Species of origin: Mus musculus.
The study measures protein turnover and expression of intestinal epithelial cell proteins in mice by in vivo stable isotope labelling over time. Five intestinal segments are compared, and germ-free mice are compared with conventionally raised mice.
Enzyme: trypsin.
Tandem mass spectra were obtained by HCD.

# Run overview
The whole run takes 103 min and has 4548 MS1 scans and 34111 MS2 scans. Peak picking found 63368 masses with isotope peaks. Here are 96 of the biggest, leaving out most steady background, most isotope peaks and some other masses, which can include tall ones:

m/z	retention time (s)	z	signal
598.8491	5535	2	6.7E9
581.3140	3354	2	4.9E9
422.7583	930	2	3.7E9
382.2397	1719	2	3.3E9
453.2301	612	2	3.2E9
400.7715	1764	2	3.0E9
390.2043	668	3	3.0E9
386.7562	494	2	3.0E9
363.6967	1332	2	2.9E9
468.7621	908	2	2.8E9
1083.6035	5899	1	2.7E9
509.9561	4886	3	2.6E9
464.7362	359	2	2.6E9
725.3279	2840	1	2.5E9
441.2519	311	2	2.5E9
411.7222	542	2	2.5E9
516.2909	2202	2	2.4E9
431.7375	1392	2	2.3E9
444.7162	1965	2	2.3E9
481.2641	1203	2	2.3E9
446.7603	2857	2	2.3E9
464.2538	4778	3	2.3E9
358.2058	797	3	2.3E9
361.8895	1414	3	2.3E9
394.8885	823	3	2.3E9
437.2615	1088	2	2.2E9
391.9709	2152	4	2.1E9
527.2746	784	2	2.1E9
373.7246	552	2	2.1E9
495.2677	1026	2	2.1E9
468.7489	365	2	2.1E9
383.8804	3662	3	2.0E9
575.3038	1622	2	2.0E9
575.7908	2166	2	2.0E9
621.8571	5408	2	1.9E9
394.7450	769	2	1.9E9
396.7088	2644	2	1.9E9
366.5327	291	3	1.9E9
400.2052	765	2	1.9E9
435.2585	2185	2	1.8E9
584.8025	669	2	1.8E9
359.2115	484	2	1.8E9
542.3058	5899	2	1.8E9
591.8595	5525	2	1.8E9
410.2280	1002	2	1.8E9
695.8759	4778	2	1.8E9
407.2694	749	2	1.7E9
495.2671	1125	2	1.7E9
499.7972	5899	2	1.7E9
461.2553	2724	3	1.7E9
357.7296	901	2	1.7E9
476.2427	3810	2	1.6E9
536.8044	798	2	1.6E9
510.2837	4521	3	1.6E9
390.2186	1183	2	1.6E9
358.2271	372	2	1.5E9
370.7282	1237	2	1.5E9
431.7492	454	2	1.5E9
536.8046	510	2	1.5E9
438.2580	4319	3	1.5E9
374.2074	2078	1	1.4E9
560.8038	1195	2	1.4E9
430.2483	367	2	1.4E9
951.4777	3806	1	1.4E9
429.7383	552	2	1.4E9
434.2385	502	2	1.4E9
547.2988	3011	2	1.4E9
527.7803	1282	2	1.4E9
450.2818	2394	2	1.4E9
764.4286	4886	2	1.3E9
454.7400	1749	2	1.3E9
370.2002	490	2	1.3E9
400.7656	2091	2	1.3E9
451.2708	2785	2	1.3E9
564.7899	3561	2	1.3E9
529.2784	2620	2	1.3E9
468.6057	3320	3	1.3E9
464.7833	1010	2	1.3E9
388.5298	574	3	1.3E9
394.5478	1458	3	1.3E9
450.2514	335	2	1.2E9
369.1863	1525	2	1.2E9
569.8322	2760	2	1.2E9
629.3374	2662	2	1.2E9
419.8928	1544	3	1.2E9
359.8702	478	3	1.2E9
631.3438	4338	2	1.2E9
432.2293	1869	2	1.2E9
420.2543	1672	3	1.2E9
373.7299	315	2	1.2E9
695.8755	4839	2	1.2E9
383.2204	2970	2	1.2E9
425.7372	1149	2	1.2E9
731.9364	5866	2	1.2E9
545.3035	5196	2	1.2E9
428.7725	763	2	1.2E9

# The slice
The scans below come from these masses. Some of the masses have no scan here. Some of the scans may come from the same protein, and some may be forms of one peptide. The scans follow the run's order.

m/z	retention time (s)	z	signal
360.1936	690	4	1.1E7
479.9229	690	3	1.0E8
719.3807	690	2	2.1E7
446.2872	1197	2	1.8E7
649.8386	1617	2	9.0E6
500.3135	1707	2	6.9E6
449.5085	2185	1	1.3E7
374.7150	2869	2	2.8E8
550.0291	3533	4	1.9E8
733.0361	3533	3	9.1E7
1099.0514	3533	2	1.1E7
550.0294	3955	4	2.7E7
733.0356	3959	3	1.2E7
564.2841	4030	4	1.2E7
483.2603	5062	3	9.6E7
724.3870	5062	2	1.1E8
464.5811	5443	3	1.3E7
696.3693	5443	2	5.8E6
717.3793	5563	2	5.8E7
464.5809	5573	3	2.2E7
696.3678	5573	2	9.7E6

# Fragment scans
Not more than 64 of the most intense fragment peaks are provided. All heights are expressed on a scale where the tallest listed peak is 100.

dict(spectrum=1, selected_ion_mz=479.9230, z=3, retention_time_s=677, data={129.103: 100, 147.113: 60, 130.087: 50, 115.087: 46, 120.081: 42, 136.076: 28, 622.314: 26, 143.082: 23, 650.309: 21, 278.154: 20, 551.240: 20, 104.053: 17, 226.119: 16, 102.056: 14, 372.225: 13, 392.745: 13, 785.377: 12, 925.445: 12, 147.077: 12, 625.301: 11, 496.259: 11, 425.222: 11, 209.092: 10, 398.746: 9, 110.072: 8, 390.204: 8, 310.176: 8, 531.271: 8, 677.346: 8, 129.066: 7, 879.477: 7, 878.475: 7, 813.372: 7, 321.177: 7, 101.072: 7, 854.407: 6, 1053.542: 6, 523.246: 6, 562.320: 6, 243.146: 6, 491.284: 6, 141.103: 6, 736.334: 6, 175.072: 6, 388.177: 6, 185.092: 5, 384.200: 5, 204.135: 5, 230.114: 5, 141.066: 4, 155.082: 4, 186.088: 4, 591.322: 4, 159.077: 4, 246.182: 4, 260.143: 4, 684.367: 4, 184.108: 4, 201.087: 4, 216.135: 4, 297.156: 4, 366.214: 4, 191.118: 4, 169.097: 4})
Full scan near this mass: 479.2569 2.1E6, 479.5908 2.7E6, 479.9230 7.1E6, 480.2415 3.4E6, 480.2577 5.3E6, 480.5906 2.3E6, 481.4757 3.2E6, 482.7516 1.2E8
Proposed peptides:
  AANKKATQEAFMK	99%
Protein: Fructose-bisphosphate aldolase B (Aldob, Q91Y97)
Marked peaks: 147.113 is y1+, 278.154 is y2+, 425.222 is y3+, 496.259 is y4+, 625.301 is y5+, 854.407 is y7+, 925.445 is y8+, 1053.542 is y9+, 591.322 is y10++, 143.082 is b2+, 129.103 is y1-H2O+, 130.087 is y1-NH3+, 260.143 is y2-H2O+, 736.334 is y6-NH3+, 184.108 is b4-H2O++, 115.087 is a2+, 186.088 is AN internal, 201.087 is EA internal, 230.114 is TQ internal, 243.146 is NK internal, 101.072 is Q immonium, 102.056 is E immonium, 104.053 is M immonium, 120.081 is F immonium
Likely co-fragmented peptide: RKMDETDASSAVK, 3+, precursor 479.91. Ions: 246.182 is y2+, 491.284 is y5+, 531.271 is b4+, 562.320 is y6+, 677.346 is y7+

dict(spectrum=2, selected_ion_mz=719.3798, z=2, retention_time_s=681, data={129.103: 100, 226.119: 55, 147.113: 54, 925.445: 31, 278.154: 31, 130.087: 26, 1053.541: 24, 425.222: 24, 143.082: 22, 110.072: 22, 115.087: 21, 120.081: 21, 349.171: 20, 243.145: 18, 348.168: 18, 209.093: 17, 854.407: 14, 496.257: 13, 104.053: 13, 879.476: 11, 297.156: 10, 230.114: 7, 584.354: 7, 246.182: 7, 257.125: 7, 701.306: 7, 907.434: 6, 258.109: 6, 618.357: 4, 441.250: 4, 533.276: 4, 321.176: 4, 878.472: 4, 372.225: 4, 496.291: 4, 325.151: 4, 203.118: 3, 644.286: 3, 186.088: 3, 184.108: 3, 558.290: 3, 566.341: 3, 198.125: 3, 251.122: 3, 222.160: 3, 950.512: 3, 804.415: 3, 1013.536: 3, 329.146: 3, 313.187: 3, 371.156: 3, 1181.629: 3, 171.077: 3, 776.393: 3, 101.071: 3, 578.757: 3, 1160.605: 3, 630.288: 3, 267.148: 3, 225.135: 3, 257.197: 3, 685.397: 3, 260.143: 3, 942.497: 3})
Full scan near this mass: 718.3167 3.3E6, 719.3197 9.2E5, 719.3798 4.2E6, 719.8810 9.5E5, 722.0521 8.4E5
Same neutral mass as scan 1, at another charge and at about the same time. Recurring here: scan 1's b2+, y1+, y2+, y3+, y4+, y7+, y8+ and y9+.
Proposed peptides:
  AANKKATQEAFMK	99%
Protein: Fructose-bisphosphate aldolase B (Aldob, Q91Y97)
Marked peaks: 147.113 is y1+, 278.154 is y2+, 425.222 is y3+, 496.257 is y4+, 854.407 is y7+, 925.445 is y8+, 1053.541 is y9+, 1181.629 is y10+, 143.082 is b2+, 257.125 is b3+, 584.354 is b6+, 685.397 is b7+, 942.497 is b9+, 1013.536 is b10+, 1160.605 is b11+, 129.103 is y1-H2O+, 130.087 is y1-NH3+, 260.143 is y2-H2O+, 907.434 is y8-H2O+, 496.291 is b5-NH3+, 566.341 is b6-H2O+, 115.087 is a2+, 186.088 is AN internal, 230.114 is TQ internal, 243.145 is NK internal, 257.197 is KK internal, 258.109 is QE internal, 329.146 is QEA internal, 101.071 is Q immonium, 104.053 is M immonium, 120.081 is F immonium

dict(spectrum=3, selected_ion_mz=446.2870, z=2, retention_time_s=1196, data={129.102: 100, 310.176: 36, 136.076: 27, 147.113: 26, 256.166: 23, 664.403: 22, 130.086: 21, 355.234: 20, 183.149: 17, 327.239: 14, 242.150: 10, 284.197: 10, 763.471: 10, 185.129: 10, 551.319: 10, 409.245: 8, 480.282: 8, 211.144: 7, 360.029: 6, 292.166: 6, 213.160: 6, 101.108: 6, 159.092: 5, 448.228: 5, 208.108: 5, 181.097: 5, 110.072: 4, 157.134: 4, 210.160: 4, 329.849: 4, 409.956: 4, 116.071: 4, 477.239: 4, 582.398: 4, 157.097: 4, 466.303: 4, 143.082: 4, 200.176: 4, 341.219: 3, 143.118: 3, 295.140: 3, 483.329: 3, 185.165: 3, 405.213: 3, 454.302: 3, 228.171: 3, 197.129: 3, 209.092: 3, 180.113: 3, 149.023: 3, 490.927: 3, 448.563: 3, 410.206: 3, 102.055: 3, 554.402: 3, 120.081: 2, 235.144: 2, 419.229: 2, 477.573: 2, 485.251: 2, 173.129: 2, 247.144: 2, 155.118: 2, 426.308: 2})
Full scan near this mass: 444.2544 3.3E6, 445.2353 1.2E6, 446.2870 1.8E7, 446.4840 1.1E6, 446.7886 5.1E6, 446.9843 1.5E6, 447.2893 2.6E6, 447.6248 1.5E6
Proposed peptides:
  KVLAAVYK	99%
Protein: Fructose-bisphosphate aldolase B (Aldob, Q91Y97) (or a close relative)
Marked peaks: 147.113 is y1+, 310.176 is y2+, 409.245 is y3+, 480.282 is y4+, 551.319 is y5+, 664.403 is y6+, 763.471 is y7+, 228.171 is b2+, 483.329 is b5+, 582.398 is b6+, 129.102 is y1-H2O+, 130.086 is y1-NH3+, 292.166 is y2-H2O+, 210.160 is b2-H2O+, 211.144 is b2-NH3+, 466.303 is b5-NH3+, 101.108 is a1+, 200.176 is a2+, 554.402 is a6+, 242.150 is AAV internal, 256.166 is LAA internal, 284.197 is VLA internal, 355.234 is VLAA internal, 405.213 is AAVY internal, 136.076 is Y immonium

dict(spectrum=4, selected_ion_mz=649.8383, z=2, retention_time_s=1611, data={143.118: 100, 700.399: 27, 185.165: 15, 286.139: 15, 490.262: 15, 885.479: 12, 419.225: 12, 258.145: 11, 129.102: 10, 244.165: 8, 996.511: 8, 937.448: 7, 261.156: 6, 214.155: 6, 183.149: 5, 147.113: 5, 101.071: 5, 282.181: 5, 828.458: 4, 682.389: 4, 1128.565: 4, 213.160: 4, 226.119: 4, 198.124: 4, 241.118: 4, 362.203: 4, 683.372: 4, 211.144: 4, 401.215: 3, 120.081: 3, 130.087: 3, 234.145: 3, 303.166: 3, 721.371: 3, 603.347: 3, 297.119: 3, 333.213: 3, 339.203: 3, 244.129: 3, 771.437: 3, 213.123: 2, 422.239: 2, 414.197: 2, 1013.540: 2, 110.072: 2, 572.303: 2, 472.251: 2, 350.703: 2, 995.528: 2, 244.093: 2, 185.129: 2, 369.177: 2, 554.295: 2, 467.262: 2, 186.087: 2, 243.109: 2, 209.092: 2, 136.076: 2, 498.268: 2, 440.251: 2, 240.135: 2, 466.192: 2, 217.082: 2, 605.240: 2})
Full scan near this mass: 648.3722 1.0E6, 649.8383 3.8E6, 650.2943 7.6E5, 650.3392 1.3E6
Proposed peptides:
  [Carbamidomethyl]-LDQGGAPLAGTNK	85%
Protein: Fructose-bisphosphate aldolase B (Aldob, Q91Y97)
Marked peaks: 147.113 is y1+, 261.156 is y2+, 362.203 is y3+, 419.225 is y4+, 490.262 is y5+, 603.347 is y6+, 700.399 is y7+, 350.703 is y7++, 771.437 is y8+, 828.458 is y9+, 885.479 is y10+, 1013.540 is y11+, 1128.565 is y12+, 286.139 is b2+, 414.197 is b3+, 129.102 is y1-H2O+, 130.087 is y1-NH3+, 244.129 is y2-NH3+, 401.215 is y4-H2O+, 472.251 is y5-H2O+, 682.389 is y7-H2O+, 683.372 is y7-NH3+, 995.528 is y11-H2O+, 996.511 is y11-NH3+, 498.268 is y11-H2O++, 143.118 is a1+, 258.145 is a2+, 183.149 is PL-CO internal, 185.129 is LA internal, 186.087 is QG internal, 211.144 is PL internal, 226.119 is GAP internal, 243.109 is QGG internal, 244.093 is DQ internal, 282.181 is APL internal, 339.203 is GAPL internal, 440.251 is PLAGT internal, 554.295 is PLAGTN internal, 101.071 is Q immonium

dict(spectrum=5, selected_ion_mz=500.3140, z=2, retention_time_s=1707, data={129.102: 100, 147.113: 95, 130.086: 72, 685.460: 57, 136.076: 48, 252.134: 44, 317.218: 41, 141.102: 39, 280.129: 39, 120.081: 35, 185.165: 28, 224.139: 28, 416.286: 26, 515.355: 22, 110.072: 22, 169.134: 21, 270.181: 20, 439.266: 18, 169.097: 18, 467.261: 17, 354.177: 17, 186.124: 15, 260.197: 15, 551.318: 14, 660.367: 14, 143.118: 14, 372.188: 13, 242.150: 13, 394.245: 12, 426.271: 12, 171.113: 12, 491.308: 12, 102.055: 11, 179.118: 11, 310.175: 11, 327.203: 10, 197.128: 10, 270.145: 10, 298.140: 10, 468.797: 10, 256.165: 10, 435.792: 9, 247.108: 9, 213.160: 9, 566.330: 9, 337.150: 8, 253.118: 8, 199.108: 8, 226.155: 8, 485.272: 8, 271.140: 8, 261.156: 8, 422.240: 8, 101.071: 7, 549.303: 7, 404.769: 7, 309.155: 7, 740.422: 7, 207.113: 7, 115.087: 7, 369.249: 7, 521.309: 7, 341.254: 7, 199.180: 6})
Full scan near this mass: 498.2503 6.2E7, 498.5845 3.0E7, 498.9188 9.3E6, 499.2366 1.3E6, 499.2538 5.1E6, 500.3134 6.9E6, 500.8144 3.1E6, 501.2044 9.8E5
Proposed peptides:
  EK[Carbamidomethyl]GIVVGIK	50%
  [Carbamidomethyl]-EKGIVVGIK	20%
The doubt is over which residue is modified.
Protein: Fructose-bisphosphate aldolase B (Aldob, Q91Y97), if the peptide is right
Marked peaks (first sequence): 147.113 is y1+, 260.197 is y2+, 317.218 is y3+, 416.286 is y4+, 515.355 is y5+, 685.460 is y7+, 435.792 is y8++, 372.188 is b3+, 485.272 is b4+, 129.102 is y1-H2O+, 130.086 is y1-NH3+, 298.140 is b2-NH3+, 354.177 is b3-H2O+, 467.261 is b4-H2O+, 566.330 is b5-H2O+, 102.055 is a1+, 491.308 is prec-H2O++, 256.165 is VVG internal, 270.181 is GIV internal, 369.249 is GIVV internal

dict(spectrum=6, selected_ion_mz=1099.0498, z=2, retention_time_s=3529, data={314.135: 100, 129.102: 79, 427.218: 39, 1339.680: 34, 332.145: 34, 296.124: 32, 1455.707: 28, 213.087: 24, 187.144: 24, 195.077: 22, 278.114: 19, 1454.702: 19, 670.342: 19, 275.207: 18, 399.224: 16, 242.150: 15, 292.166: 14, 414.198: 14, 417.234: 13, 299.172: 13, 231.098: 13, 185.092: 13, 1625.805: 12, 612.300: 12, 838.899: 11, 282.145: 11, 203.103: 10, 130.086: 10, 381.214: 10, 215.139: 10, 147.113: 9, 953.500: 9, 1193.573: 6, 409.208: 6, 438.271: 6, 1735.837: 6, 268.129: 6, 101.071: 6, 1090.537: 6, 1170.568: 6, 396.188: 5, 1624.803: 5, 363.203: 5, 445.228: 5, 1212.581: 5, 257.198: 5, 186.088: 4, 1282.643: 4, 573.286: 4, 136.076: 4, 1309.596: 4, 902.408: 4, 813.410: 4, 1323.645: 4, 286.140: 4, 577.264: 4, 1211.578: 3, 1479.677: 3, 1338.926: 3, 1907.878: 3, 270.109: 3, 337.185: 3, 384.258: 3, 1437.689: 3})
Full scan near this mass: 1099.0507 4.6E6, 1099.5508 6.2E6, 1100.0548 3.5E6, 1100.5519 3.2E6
Proposed peptides:
  ETTIQGLDGLSERC[Carbamidomethyl]AQYKK	99%
Protein: Fructose-bisphosphate aldolase B (Aldob, Q91Y97)
Marked peaks: 147.113 is y1+, 275.207 is y2+, 438.271 is y3+, 953.500 is y7+, 1282.643 is y10+, 1339.680 is y11+, 670.342 is y11++, 1454.702 is y12+, 1624.803 is y14+, 231.098 is b2+, 332.145 is b3+, 445.228 is b4+, 573.286 is b5+, 129.102 is y1-H2O+, 130.086 is y1-NH3+, 257.198 is y2-H2O+, 1437.689 is y12-NH3+, 1735.837 is y15-NH3+, 213.087 is b2-H2O+, 314.135 is b3-H2O+, 427.218 is b4-H2O+, 612.300 is b6-H2O+, 203.103 is a2+, 417.234 is a4+, 1090.537 is prec-NH3++, 186.088 is QG internal, 187.144 is TI-CO internal, 215.139 is TI internal, 242.150 is IQ internal, 286.140 is GLD internal, 292.166 is YK internal, 299.172 is IQG internal, 399.224 is LDGL internal, 414.198 is QGLD internal, 101.071 is Q immonium, 136.076 is Y immonium, 1455.707 is y12+ isotope

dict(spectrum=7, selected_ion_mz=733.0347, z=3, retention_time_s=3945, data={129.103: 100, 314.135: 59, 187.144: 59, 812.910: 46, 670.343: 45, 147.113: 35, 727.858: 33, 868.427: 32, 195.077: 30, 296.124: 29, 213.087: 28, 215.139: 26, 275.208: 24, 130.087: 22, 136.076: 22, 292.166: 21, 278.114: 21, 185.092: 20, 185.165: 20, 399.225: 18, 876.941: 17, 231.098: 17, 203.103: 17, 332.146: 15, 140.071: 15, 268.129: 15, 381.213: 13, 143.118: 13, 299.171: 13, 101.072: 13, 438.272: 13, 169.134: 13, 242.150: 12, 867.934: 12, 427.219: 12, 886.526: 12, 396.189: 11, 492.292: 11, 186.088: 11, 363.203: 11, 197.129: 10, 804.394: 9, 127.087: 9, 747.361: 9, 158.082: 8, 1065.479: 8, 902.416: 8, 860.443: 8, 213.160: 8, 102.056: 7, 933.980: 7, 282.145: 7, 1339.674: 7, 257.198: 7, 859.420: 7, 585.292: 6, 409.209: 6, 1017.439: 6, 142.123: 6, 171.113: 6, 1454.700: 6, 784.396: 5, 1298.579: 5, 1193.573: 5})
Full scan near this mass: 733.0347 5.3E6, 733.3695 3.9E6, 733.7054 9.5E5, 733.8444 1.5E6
The same neutral mass as scan 6, in a different charge state, but 7 min later. The peaks in common include scan 6's b2+, b3+, y1+, y2+, y3+, y11+, y11++ and y12+.
Proposed peptides:
  ETTIQGLDGLSERC[Carbamidomethyl]AQYKK	99%
Protein: Fructose-bisphosphate aldolase B (Aldob, Q91Y97)
Marked peaks: 147.113 is y1+, 275.208 is y2+, 438.272 is y3+, 585.292 is y9++, 1339.674 is y11+, 670.343 is y11++, 1454.700 is y12+, 727.858 is y12++, 784.396 is y13++, 812.910 is y14++, 876.941 is y15++, 231.098 is b2+, 332.146 is b3+, 129.103 is y1-H2O+, 130.087 is y1-NH3+, 257.198 is y2-H2O+, 804.394 is y14-NH3++, 867.934 is y15-H2O++, 868.427 is y15-NH3++, 213.087 is b2-H2O+, 314.135 is b3-H2O+, 427.219 is b4-H2O+, 102.056 is a1+, 203.103 is a2+, 143.118 is GL-CO internal, 171.113 is GL internal, 186.088 is QG internal, 187.144 is TI-CO internal, 197.129 is TI-H2O internal, 215.139 is TI internal, 242.150 is IQ internal, 292.166 is YK internal, 299.171 is IQG internal, 399.225 is LDGL internal, 101.072 is Q immonium, 136.076 is Y immonium

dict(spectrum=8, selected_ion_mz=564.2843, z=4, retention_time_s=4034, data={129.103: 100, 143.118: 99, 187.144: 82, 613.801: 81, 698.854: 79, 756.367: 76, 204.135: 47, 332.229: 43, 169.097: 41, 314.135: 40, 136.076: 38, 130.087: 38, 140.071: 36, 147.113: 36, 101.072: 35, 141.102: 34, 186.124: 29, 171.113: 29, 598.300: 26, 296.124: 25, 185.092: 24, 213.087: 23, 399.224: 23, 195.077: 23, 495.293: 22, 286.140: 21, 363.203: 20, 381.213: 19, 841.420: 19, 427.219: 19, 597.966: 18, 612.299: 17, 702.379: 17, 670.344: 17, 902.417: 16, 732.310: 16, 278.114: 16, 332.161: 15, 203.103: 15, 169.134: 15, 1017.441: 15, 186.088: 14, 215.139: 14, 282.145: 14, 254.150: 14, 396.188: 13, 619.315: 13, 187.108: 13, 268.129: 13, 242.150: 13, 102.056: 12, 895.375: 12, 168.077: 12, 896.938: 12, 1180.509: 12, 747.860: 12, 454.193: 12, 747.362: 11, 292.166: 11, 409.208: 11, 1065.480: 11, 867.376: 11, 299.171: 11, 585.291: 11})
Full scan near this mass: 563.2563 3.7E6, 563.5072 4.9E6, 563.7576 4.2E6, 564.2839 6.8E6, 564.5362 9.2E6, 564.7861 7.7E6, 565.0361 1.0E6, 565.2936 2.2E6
Proposed peptides:
  ETTIQGLDGLSERC[Carbamidomethyl]AQYK[Carbamidomethyl]K	35%
Protein: Fructose-bisphosphate aldolase B (Aldob, Q91Y97), if the peptide is right
Marked peaks: 147.113 is y1+, 332.229 is y2+, 495.293 is y3+, 613.801 is y9++, 670.344 is y10++, 698.854 is y11++, 756.367 is y12++, 841.420 is y14++, 129.103 is y1-H2O+, 130.087 is y1-NH3+, 747.362 is y12-H2O++, 747.860 is y12-NH3++, 896.938 is y15-NH3++, 213.087 is b2-H2O+, 314.135 is b3-H2O+, 427.219 is b4-H2O+, 612.299 is b6-H2O+, 102.056 is a1+, 203.103 is a2+, 286.140 is GLD internal, 299.171 is IQG internal, 399.224 is LDGL internal, 101.072 is Q immonium, 136.076 is Y immonium

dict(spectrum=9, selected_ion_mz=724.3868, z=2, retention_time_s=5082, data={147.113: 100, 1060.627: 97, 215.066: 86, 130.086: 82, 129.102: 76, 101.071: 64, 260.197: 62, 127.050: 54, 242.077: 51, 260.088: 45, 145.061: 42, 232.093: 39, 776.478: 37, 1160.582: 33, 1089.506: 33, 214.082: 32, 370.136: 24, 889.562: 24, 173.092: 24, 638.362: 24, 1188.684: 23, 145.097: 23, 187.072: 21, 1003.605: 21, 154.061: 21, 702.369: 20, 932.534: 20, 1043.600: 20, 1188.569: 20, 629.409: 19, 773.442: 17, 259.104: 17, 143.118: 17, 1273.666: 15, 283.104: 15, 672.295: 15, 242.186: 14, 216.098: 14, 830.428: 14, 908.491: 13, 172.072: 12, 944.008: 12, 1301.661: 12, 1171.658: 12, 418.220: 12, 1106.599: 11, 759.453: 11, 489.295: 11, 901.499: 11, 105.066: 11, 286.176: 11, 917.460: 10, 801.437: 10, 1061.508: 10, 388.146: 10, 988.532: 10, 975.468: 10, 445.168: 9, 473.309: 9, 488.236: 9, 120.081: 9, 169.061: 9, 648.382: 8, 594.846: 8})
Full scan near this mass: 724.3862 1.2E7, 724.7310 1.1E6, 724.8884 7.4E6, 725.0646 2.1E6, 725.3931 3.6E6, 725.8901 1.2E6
Proposed peptides:
  [Carbamidomethyl]-DSQGNLFRNVLK	85%
Protein: Fructose-bisphosphate aldolase B (Aldob, Q91Y97)
Marked peaks: 147.113 is y1+, 260.197 is y2+, 473.309 is y4+, 629.409 is y5+, 776.478 is y6+, 889.562 is y7+, 1003.605 is y8+, 1060.627 is y9+, 1188.684 is y10+, 594.846 is y10++, 638.362 is y11++, 260.088 is b2+, 388.146 is b3+, 445.168 is b4+, 672.295 is b6+, 975.468 is b8+, 488.236 is b8++, 1089.506 is b9+, 1188.569 is b10+, 1301.661 is b11+, 129.102 is y1-H2O+, 130.086 is y1-NH3+, 242.186 is y2-H2O+, 759.453 is y6-NH3+, 1043.600 is y9-NH3+, 1171.658 is y10-NH3+, 242.077 is b2-H2O+, 370.136 is b3-H2O+, 145.061 is a1+, 232.093 is a2+, 1061.508 is a9+, 1160.582 is a10+, 1273.666 is a11+, 172.072 is GN internal, 216.098 is SQ internal, 418.220 is FRN internal, 101.071 is Q immonium, 120.081 is F immonium

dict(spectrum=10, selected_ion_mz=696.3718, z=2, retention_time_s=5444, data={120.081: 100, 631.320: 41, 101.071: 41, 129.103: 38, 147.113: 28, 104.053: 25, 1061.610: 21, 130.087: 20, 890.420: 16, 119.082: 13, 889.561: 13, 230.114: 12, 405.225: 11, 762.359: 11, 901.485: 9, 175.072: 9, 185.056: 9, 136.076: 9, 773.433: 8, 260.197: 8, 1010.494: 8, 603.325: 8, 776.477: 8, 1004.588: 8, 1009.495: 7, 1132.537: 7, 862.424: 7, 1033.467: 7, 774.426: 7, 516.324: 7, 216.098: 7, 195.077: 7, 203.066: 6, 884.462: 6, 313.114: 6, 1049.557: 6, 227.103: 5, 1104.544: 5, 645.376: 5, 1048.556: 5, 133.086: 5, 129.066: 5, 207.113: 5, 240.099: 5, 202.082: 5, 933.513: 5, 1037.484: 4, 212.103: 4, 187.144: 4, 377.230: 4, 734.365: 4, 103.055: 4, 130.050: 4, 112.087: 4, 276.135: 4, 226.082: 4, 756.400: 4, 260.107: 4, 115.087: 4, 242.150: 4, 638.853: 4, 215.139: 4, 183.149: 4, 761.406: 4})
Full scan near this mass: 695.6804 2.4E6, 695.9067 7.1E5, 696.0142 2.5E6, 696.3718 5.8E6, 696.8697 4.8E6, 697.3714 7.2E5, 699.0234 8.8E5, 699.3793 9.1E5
Relative to scan 9, the neutral mass is about 56.03 Da lighter. The peaks in common include that scan's y1+, y2+, y6+ and y7+. Moved by the same mass: that scan's b9+ to 1033.467, b10+ to 1132.537, y9+ to 1004.588 (y8+ here).
Proposed peptides:
  DSQGN[Deamidated]LFRNVLK	90%
Protein: Fructose-bisphosphate aldolase B (Aldob, Q91Y97)
Marked peaks: 147.113 is y1+, 260.197 is y2+, 776.477 is y6+, 889.561 is y7+, 1004.588 is y8+, 1061.610 is y9+, 638.853 is y11++, 203.066 is b2+, 1033.467 is b9+, 1132.537 is b10+, 129.103 is y1-H2O+, 130.087 is y1-NH3+, 185.056 is b2-H2O+, 313.114 is b3-H2O+, 175.072 is a2+, 1104.544 is a10+, 101.071 is Q immonium, 112.087 is R-NH3 immonium, 120.081 is F immonium

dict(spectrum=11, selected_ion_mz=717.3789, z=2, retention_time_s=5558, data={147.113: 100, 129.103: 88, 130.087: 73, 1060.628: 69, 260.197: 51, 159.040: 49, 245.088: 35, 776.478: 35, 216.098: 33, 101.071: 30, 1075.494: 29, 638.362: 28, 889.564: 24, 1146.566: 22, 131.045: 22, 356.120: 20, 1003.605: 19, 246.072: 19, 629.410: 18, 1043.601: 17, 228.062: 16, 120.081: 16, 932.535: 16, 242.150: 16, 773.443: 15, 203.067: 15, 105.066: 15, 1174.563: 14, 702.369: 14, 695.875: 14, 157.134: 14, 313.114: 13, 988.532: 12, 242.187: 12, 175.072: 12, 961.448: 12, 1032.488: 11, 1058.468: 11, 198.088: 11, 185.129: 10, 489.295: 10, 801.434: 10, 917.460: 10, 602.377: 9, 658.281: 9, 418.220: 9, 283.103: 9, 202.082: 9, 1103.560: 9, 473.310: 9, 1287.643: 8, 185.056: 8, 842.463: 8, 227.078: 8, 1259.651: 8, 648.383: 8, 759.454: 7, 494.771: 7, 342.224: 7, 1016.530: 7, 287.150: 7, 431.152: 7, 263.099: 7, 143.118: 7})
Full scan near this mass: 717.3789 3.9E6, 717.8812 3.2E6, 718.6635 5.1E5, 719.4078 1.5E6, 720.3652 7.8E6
Against scan 9, this peptide measures about 14.02 Da lighter. Shared peaks include that scan's y2+, y4+, y5+, y6+, y7+, y8+, y9+ and y11++. Moved by the same mass: that scan's b2+ to 246.072, b4+ to 431.152, b6+ to 658.281, b8+ to 961.448, b9+ to 1075.494.
Proposed peptides:
  [Carbamyl]-DSQGNLFRNVLK	90%
Protein: Fructose-bisphosphate aldolase B (Aldob, Q91Y97)
Marked peaks: 147.113 is y1+, 260.197 is y2+, 473.310 is y4+, 629.410 is y5+, 776.478 is y6+, 889.564 is y7+, 1003.605 is y8+, 1060.628 is y9+, 638.362 is y11++, 159.040 is b1+, 246.072 is b2+, 431.152 is b4+, 658.281 is b6+, 961.448 is b8+, 1075.494 is b9+, 1174.563 is b10+, 1287.643 is b11+, 129.103 is y1-H2O+, 130.087 is y1-NH3+, 242.187 is y2-H2O+, 759.454 is y6-NH3+, 1043.601 is y9-NH3+, 228.062 is b2-H2O+, 356.120 is b3-H2O+, 1058.468 is b9-NH3+, 131.045 is a1+, 1146.566 is a10+, 1259.651 is a11+, 198.088 is SQ-H2O internal, 216.098 is SQ internal, 418.220 is FRN internal, 101.071 is Q immonium, 120.081 is F immonium

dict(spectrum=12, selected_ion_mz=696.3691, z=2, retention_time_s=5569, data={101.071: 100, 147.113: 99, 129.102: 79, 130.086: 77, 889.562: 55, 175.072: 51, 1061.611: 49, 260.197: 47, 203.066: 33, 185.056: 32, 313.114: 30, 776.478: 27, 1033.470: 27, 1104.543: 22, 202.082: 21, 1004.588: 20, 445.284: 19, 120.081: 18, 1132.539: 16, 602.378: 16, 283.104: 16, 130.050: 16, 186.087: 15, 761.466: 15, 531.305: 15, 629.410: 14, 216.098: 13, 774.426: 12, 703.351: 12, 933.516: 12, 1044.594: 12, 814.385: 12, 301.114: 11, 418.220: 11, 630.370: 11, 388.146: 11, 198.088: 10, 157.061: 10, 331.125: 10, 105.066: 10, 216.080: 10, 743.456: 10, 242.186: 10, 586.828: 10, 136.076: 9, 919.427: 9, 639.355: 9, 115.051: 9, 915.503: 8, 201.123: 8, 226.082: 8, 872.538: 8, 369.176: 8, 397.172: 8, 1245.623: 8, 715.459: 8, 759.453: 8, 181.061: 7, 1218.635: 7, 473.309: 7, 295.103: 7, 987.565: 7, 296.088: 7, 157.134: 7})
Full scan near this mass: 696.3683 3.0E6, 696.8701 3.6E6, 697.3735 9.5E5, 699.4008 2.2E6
The same precursor as scan 10, but 2 min later. Shared peaks include that scan's b9+, b10+, y1+, y2+, y6+, y7+, y8+ and y9+.
Proposed peptides:
  DSQGN[Deamidated]LFRNVLK	99%
Protein: Fructose-bisphosphate aldolase B (Aldob, Q91Y97)
Marked peaks: 147.113 is y1+, 260.197 is y2+, 473.309 is y4+, 629.410 is y5+, 776.478 is y6+, 889.562 is y7+, 445.284 is y7++, 1004.588 is y8+, 1061.611 is y9+, 531.305 is y9++, 203.066 is b2+, 331.125 is b3+, 388.146 is b4+, 919.427 is b8+, 1033.470 is b9+, 1132.539 is b10+, 1245.623 is b11+, 129.102 is y1-H2O+, 130.086 is y1-NH3+, 242.186 is y2-H2O+, 759.453 is y6-NH3+, 872.538 is y7-NH3+, 987.565 is y8-NH3+, 586.828 is y10-NH3++, 185.056 is b2-H2O+, 313.114 is b3-H2O+, 175.072 is a2+, 1104.543 is a10+, 186.087 is QG internal, 198.088 is SQ-H2O internal, 216.098 is SQ internal, 301.114 is QGN[Deamidated] internal, 418.220 is FRN internal, 101.071 is Q immonium, 120.081 is F immonium

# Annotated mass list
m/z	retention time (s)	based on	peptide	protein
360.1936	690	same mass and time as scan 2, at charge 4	AANKKATQEAFMK	Aldob
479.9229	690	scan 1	AANKKATQEAFMK	Aldob
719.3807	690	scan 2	AANKKATQEAFMK	Aldob
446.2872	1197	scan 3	KVLAAVYK	Aldob (or a close relative)
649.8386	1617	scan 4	[Carbamidomethyl]-LDQGGAPLAGTNK	Aldob
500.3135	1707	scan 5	EK[Carbamidomethyl]GIVVGIK (uncertain)	Aldob, if the peptide is right
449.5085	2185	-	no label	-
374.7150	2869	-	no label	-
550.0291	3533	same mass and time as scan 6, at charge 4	ETTIQGLDGLSERC[Carbamidomethyl]AQYKK	Aldob
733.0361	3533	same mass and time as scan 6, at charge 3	ETTIQGLDGLSERC[Carbamidomethyl]AQYKK	Aldob
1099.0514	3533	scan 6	ETTIQGLDGLSERC[Carbamidomethyl]AQYKK	Aldob
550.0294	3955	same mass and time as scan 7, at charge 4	ETTIQGLDGLSERC[Carbamidomethyl]AQYKK	Aldob
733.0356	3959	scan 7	ETTIQGLDGLSERC[Carbamidomethyl]AQYKK	Aldob
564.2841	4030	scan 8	ETTIQGLDGLSERC[Carbamidomethyl]AQYK[Carbamidomethyl]K (only a guess)	Aldob, if the peptide is right
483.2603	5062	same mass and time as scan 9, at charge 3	[Carbamidomethyl]-DSQGNLFRNVLK	Aldob
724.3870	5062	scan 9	[Carbamidomethyl]-DSQGNLFRNVLK	Aldob
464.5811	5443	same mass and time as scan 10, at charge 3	DSQGN[Deamidated]LFRNVLK	Aldob
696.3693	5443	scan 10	DSQGN[Deamidated]LFRNVLK	Aldob
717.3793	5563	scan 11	[Carbamyl]-DSQGNLFRNVLK	Aldob
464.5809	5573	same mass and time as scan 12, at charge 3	DSQGN[Deamidated]LFRNVLK	Aldob
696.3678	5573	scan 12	DSQGN[Deamidated]LFRNVLK	Aldob

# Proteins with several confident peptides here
- Scans 1, 2, 3, 4, 6, 7, 9, 10, 11 and 12: 5 peptides of Fructose-bisphosphate aldolase B (Aldob, Q91Y97). These scans cover residues 88-99, 109-140, 208-215 and 318-330 of its 364 residues. 1 of the peptides could also come from a close relative. Scans 5 and 8 may belong here too.